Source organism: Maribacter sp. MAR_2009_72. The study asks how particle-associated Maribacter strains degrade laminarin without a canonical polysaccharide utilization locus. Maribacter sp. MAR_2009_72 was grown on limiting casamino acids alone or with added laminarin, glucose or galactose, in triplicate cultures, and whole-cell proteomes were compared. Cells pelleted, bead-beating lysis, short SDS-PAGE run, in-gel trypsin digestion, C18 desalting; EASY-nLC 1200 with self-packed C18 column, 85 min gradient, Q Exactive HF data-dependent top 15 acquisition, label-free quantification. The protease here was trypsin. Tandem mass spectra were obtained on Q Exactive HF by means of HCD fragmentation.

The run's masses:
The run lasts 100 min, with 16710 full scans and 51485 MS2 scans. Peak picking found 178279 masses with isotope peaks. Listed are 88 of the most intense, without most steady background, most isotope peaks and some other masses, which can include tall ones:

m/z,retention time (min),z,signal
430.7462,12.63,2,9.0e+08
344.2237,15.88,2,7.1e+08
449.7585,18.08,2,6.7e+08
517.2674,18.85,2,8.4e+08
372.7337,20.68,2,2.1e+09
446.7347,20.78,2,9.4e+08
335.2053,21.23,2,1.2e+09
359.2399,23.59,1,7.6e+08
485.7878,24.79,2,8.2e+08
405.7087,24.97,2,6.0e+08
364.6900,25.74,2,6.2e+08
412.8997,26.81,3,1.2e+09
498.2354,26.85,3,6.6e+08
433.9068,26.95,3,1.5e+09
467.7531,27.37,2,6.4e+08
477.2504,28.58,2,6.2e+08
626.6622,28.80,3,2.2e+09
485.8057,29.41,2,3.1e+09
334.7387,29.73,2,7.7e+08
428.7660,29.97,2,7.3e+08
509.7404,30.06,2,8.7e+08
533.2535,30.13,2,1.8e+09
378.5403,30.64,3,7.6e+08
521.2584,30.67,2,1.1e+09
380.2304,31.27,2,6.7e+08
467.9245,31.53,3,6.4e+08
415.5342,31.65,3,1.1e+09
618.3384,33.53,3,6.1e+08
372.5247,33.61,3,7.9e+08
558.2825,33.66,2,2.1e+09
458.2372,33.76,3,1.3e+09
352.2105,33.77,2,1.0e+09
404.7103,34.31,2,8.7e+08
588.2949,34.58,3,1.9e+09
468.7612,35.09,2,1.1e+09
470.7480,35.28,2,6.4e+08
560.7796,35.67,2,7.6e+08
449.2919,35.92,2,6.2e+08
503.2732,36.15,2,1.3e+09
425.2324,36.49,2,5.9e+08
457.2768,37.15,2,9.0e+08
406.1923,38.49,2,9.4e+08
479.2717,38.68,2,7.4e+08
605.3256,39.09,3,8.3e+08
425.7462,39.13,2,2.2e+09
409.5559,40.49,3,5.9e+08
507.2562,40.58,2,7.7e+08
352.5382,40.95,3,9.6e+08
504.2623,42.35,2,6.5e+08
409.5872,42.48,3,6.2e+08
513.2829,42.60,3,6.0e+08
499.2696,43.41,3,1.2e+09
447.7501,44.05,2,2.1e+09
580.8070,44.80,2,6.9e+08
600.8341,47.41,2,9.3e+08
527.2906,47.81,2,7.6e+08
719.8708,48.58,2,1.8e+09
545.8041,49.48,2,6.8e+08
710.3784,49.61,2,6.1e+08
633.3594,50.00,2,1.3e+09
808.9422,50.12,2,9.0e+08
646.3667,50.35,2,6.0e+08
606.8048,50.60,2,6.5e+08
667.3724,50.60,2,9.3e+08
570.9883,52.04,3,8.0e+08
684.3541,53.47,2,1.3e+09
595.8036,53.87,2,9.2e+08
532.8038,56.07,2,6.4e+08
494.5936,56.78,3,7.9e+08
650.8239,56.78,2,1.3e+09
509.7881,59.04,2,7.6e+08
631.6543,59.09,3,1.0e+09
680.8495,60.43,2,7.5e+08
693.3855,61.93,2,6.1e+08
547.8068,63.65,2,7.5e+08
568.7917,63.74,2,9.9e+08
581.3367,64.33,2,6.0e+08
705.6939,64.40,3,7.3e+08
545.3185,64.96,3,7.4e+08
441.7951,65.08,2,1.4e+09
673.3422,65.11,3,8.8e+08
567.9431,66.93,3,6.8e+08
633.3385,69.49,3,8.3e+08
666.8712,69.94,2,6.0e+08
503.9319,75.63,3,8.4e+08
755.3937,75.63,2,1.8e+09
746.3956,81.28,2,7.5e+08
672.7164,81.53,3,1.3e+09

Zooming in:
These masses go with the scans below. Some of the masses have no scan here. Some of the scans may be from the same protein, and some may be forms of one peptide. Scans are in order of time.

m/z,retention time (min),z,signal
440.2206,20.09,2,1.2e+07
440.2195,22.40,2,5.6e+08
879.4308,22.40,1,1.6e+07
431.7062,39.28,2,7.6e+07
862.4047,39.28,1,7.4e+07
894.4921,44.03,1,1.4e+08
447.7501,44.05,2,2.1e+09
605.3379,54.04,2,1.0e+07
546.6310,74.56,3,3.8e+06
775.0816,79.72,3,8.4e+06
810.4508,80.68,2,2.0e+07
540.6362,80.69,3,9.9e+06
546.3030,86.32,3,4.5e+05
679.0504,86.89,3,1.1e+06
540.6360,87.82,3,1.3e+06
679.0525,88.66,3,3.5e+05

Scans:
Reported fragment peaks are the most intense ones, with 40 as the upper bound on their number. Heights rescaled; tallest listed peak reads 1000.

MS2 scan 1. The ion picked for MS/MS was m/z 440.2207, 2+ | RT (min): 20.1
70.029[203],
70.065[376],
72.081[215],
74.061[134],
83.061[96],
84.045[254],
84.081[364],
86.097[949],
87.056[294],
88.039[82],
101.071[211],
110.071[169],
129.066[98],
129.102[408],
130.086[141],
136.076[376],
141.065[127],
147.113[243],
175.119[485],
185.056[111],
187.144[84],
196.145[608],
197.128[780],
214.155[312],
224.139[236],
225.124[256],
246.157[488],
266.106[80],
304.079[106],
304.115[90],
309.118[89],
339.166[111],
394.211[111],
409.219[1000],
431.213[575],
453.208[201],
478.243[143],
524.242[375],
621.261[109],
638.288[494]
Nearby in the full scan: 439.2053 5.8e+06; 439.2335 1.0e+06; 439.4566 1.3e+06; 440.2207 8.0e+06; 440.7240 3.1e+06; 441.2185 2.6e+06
Peak labels: 175.119 = y(1) | 246.157 = y(2) | 409.219 = y(3) | 524.242 = y(4) | 638.288 = y(5) | 621.261 = y(5)-NH3 | 224.139 = b(2)-H2O | 225.124 = b(2)-NH3 | 339.166 = b(3)-NH3 | 453.208 = b(4)-H2O | 101.071 = a(1) | 214.155 = a(2) | 431.213 = precursor-H2O++ | 84.045 = imm Q-NH3 | 86.097 = imm L/I | 87.056 = imm N | 88.039 = imm D | 136.076 = imm Y
Peptide: QLNDYAR [99%]

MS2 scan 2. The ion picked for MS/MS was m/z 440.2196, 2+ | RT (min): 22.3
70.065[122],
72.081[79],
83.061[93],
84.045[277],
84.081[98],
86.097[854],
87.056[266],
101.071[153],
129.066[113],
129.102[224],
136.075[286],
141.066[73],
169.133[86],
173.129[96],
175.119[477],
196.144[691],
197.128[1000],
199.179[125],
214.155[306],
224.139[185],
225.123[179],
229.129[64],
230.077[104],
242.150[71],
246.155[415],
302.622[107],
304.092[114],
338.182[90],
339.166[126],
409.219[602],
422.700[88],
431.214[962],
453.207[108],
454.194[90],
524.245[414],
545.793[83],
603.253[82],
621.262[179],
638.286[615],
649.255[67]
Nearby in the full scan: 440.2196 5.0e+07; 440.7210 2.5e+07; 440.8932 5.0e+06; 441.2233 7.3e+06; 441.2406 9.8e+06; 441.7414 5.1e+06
The same precursor as scan 1, but 2 min later. Recurring here: that scan's y(1), y(2), y(3), y(4) and y(5).
Peak labels: 175.119 = y(1) | 246.155 = y(2) | 409.219 = y(3) | 524.245 = y(4) | 638.286 = y(5) | 242.150 = b(2) | 229.129 = y(2)-NH3 | 621.262 = y(5)-NH3 | 224.139 = b(2)-H2O | 225.123 = b(2)-NH3 | 338.182 = b(3)-H2O | 339.166 = b(3)-NH3 | 453.207 = b(4)-H2O | 454.194 = b(4)-NH3 | 101.071 = a(1) | 214.155 = a(2) | 431.214 = precursor-H2O++ | 230.077 = int(ND) | 84.045 = imm Q-NH3 | 86.097 = imm L/I | 87.056 = imm N | 136.075 = imm Y
Peptide: QLNDYAR [99%]

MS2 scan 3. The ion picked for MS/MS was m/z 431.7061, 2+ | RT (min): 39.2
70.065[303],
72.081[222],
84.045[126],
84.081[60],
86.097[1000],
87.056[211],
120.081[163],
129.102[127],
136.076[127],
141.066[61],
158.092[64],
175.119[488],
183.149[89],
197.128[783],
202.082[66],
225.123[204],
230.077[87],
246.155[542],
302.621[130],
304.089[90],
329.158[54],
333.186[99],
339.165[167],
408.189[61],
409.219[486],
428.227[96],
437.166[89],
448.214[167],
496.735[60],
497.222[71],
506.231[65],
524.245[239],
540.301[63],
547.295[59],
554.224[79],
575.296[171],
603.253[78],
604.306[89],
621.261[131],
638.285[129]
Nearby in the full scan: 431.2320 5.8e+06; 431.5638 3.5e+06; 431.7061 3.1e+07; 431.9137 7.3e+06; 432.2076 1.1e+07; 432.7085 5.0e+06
Against scan 2, the neutral mass is about 17.03 Da lighter. Recurring here: scan 2's y(1), y(2), y(3), y(4) and y(5). Moved by the same mass: that scan's b(2) to 225.123.
Peak labels: 175.119 = y(1) | 246.155 = y(2) | 409.219 = y(3) | 524.245 = y(4) | 638.285 = y(5) | 225.123 = b(2) | 339.165 = b(3) | 158.092 = y(1)-NH3 | 506.231 = y(4)-H2O | 621.261 = y(5)-NH3 | 437.166 = b(4)-NH3 | 84.045 = a(1) | 197.128 = a(2) | 202.082 = int(ND-CO) | 230.077 = int(ND) | 86.097 = imm L/I | 87.056 = imm N | 136.076 = imm Y
Peptide: (-17.03)-QLNDYAR [99%]

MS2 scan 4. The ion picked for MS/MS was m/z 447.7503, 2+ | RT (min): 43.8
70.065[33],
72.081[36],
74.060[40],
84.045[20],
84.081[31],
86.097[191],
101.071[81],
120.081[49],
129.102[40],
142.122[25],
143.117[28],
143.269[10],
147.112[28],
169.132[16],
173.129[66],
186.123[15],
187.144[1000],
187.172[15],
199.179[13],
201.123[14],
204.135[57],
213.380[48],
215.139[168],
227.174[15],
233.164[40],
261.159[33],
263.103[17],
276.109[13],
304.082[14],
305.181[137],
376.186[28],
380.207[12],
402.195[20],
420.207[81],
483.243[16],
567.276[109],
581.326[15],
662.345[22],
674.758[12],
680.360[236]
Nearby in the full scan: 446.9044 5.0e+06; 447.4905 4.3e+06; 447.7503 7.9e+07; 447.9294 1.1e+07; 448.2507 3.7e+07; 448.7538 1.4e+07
Peak labels: 147.112 = y(1) | 204.135 = y(2) | 305.181 = y(3) | 420.207 = y(4) | 567.276 = y(5) | 680.360 = y(6) | 215.139 = b(2) | 129.102 = y(1)-H2O | 186.123 = y(2)-H2O | 402.195 = y(4)-H2O | 662.345 = y(6)-H2O | 74.060 = a(1) | 187.144 = a(2) | 199.179 = int(IL-CO) | 227.174 = int(IL) | 233.164 = int(LF-CO) | 261.159 = int(LF) | 263.103 = int(FD) | 376.186 = int(LFD) | 84.081 = imm K-NH3 | 86.097 = imm L/I | 120.081 = imm F
Peptide: TILFDTGK [99%]

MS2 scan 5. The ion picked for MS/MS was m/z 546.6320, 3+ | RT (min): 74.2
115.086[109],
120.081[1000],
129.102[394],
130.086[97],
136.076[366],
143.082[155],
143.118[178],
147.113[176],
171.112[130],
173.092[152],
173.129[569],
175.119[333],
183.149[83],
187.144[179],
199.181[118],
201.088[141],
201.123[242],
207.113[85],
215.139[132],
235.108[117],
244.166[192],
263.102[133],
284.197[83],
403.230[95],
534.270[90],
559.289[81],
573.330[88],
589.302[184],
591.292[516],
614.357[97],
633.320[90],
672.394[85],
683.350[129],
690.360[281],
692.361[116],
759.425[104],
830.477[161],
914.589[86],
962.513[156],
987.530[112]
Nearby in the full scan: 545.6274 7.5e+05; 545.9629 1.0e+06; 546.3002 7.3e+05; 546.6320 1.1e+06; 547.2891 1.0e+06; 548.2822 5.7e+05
Peak labels: 147.113 = y(1) | 187.144 = y(3)++ | 914.589 = y(8) | 201.088 = b(2) | 129.102 = y(1)-H2O | 130.086 = y(1)-NH3 | 173.092 = a(2)
Peptide: AESTSVM(+15.99)VDIITILK with an M+2 precursor [45%]; else KSLESFLGNVESSLK [15%]

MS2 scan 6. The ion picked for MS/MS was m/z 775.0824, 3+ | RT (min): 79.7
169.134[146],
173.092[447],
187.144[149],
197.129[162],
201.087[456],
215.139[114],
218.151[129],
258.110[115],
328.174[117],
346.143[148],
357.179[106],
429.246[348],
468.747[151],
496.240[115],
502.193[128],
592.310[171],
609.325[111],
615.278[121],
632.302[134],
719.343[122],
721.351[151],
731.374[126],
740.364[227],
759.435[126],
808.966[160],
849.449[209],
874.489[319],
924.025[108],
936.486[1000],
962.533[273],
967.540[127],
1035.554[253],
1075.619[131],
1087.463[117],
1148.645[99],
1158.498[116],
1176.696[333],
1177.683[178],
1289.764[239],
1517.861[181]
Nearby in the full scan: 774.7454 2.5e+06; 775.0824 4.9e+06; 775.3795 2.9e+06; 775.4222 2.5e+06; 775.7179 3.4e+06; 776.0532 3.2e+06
Peak labels: 218.151 = y(2) | 429.246 = y(4) | 592.310 = y(5) | 721.351 = y(6) | 849.449 = y(7) | 962.533 = y(8) | 1075.619 = y(9) | 1517.861 = y(13) | 759.435 = y(13)++ | 808.966 = y(14)++ | 874.489 = y(15)++ | 924.025 = y(16)++ | 967.540 = y(17)++ | 201.087 = b(2) | 173.092 = a(2) | 187.144 = int(IT-CO) | 197.129 = int(IT-H2O) | 215.139 = int(IT) | 346.143 = int(MVD)
Peptide: AESTSVMVDIITILKEYPNAK with an M+1 precursor [99%]

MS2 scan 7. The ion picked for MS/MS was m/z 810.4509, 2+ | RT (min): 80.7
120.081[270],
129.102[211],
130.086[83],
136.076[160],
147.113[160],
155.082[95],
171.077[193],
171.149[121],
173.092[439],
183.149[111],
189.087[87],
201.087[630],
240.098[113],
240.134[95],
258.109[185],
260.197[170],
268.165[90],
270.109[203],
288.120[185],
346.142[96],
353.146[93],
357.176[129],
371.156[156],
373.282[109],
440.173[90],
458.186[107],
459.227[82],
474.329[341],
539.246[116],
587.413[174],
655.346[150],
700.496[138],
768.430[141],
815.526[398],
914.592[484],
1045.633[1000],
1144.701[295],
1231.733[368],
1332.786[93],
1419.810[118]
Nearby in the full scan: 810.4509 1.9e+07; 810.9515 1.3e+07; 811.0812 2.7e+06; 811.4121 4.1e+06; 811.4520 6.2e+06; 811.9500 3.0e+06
Peak labels: 147.113 = y(1) | 260.197 = y(2) | 373.282 = y(3) | 474.329 = y(4) | 587.413 = y(5) | 700.496 = y(6) | 815.526 = y(7) | 914.592 = y(8) | 1045.633 = y(9) | 1144.701 = y(10) | 1231.733 = y(11) | 1332.786 = y(12) | 1419.810 = y(13) | 201.087 = b(2) | 288.120 = b(3) | 129.102 = y(1)-H2O | 130.086 = y(1)-NH3 | 270.109 = b(3)-H2O | 371.156 = b(4)-H2O | 458.186 = b(5)-H2O | 173.092 = a(2) | 171.077 = int(ST-H2O) | 189.087 = int(ST) | 346.142 = int(MVD) | 459.227 = int(MVDI)
Peptide: AESTSVMVDIITILK [99%]

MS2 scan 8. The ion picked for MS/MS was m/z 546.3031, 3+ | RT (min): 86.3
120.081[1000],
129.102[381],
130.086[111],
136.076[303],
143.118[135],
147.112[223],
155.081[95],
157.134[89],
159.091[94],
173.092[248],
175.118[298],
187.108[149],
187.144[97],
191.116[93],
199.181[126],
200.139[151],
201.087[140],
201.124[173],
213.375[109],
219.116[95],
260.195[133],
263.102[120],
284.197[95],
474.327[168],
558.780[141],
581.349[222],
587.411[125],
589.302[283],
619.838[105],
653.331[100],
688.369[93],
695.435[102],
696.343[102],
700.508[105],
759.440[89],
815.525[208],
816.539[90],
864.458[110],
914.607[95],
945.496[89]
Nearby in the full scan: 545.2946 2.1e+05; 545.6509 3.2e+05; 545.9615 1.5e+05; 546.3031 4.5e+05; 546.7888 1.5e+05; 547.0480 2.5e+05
Peak labels: 147.112 = y(1) | 260.195 = y(2) | 187.144 = y(3)++ | 474.327 = y(4) | 587.411 = y(5) | 700.508 = y(6) | 815.525 = y(7) | 914.607 = y(8) | 201.087 = b(2) | 129.102 = y(1)-H2O | 130.086 = y(1)-NH3 | 173.092 = a(2)
Peptide: AESTSVM(+15.99)VDIITILK with an M+1 precursor [99%]

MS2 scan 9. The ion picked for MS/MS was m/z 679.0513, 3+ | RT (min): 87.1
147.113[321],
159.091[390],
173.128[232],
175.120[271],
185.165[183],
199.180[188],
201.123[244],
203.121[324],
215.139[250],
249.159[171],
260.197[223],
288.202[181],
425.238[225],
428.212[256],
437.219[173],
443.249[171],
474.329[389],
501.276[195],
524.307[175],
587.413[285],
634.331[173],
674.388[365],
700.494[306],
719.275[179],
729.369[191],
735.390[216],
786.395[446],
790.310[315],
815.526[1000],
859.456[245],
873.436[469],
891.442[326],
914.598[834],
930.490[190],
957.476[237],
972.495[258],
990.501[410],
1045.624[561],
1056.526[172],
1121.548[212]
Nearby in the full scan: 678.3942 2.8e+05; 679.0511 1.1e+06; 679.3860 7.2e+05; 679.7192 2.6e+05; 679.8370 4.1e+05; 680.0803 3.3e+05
Compared with scan 7, this peptide measures about 415.24 Da heavier. Recurring here: that scan's y(1), y(2), y(4), y(5), y(6), y(7), y(8) and y(9).
Peak labels: 147.113 = y(1) | 260.197 = y(2) | 474.329 = y(4) | 587.413 = y(5) | 700.494 = y(6) | 815.526 = y(7) | 914.598 = y(8) | 1045.624 = y(9) | 891.442 = b(9) | 990.501 = b(10) | 1121.548 = b(11) | 786.395 = b(8)-H2O | 873.436 = b(9)-H2O | 437.219 = b(9)-H2O++ | 972.495 = b(10)-H2O | 173.128 = int(SI-CO) | 201.123 = int(SI) | 215.139 = int(IT) | 443.249 = int(DIIT)
Peptide: SSIKAESTSVMVDIITILK [99%]

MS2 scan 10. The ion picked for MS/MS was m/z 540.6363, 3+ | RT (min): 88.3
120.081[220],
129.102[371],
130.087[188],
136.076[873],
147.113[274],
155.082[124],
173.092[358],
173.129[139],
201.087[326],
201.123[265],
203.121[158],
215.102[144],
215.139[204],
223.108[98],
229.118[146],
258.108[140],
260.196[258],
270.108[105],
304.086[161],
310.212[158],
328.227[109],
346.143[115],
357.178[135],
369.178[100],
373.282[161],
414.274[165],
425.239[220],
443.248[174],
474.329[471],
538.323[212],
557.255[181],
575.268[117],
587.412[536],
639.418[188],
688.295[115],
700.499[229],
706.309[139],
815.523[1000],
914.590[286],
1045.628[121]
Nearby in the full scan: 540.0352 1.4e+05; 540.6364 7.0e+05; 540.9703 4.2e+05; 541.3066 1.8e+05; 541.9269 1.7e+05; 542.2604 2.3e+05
The same neutral mass as scan 7, at another charge, but 8 min later. The peaks in common include that scan's y(2), y(3), y(4), y(5), y(6), y(7), y(8) and y(9).
Peak labels: 147.113 = y(1) | 260.196 = y(2) | 373.282 = y(3) | 474.329 = y(4) | 587.412 = y(5) | 700.499 = y(6) | 815.523 = y(7) | 914.590 = y(8) | 1045.628 = y(9) | 201.087 = b(2) | 575.268 = b(6) | 706.309 = b(7) | 129.102 = y(1)-H2O | 130.087 = y(1)-NH3 | 270.108 = b(3)-H2O | 557.255 = b(6)-H2O | 688.295 = b(7)-H2O | 173.092 = a(2) | 201.123 = int(DI-CO) | 215.102 = int(VD) | 215.139 = int(IT) | 229.118 = int(DI) | 346.143 = int(MVD) | 443.248 = int(DIIT)
Peptide: AESTSVMVDIITILK [99%]

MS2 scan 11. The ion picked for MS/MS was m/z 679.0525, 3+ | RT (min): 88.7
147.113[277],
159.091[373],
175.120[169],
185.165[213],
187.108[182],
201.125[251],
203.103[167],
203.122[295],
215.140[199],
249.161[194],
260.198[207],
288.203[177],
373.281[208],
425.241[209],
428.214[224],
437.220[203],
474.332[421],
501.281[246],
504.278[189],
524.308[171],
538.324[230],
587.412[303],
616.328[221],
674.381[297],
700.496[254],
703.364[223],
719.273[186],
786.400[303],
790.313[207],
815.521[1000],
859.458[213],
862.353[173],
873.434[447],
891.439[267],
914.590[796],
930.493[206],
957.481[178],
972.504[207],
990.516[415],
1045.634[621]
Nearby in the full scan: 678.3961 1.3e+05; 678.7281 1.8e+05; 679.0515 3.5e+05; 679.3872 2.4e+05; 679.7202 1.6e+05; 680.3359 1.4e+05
Same precursor as scan 9, but 2 min later. Shared peaks include that scan's y(1), y(2), y(4), y(5), y(6), y(7), y(8) and y(9).
Peak labels: 147.113 = y(1) | 260.198 = y(2) | 373.281 = y(3) | 474.332 = y(4) | 587.412 = y(5) | 700.496 = y(6) | 815.521 = y(7) | 914.590 = y(8) | 1045.634 = y(9) | 616.328 = b(6) | 703.364 = b(7) | 891.439 = b(9) | 990.516 = b(10) | 786.400 = b(8)-H2O | 873.434 = b(9)-H2O | 437.220 = b(9)-H2O++ | 972.504 = b(10)-H2O | 187.108 = int(SV) | 201.125 = int(SI) | 215.140 = int(IT)
Peptide: SSIKAESTSVMVDIITILK [99%]

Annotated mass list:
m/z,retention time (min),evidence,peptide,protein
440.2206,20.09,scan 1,QLNDYAR,Outer membrane protein OmpA (A0ABY0UYE1)
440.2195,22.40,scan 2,QLNDYAR,Outer membrane protein OmpA (A0ABY0UYE1)
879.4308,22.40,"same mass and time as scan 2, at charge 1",QLNDYAR,Outer membrane protein OmpA (A0ABY0UYE1)
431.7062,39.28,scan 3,(-17.03)-QLNDYAR,Outer membrane protein OmpA (A0ABY0UYE1)
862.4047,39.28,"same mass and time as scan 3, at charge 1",(-17.03)-QLNDYAR,Outer membrane protein OmpA (A0ABY0UYE1)
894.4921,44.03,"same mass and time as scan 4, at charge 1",TILFDTGK,Outer membrane protein OmpA (A0ABY0UYE1)
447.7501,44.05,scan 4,TILFDTGK,Outer membrane protein OmpA (A0ABY0UYE1)
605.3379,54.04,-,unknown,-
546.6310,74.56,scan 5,AESTSVM(+15.99)VDIITILK with an M+2 precursor (only a guess),"Outer membrane protein OmpA (A0ABY0UYE1), if the peptide is right"
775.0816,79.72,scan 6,AESTSVMVDIITILKEYPNAK with an M+1 precursor,Outer membrane protein OmpA (A0ABY0UYE1)
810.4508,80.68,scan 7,AESTSVMVDIITILK,Outer membrane protein OmpA (A0ABY0UYE1)
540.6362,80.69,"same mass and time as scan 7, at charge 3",AESTSVMVDIITILK,Outer membrane protein OmpA (A0ABY0UYE1)
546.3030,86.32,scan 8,AESTSVM(+15.99)VDIITILK with an M+1 precursor,Outer membrane protein OmpA (A0ABY0UYE1)
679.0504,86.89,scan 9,SSIKAESTSVMVDIITILK,Outer membrane protein OmpA (A0ABY0UYE1)
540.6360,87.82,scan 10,AESTSVMVDIITILK,Outer membrane protein OmpA (A0ABY0UYE1)
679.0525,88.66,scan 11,SSIKAESTSVMVDIITILK,Outer membrane protein OmpA (A0ABY0UYE1)

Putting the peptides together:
- Scans 1, 2, 3, 4, 6, 7, 8, 9, 10 and 11: 5 peptides of Outer membrane protein OmpA (SAMN05192545_3571, A0ABY0UYE1, Maribacter dokdonensis). These scans cover residues 335-374 of its 447 residues. Scan 5 may belong here too.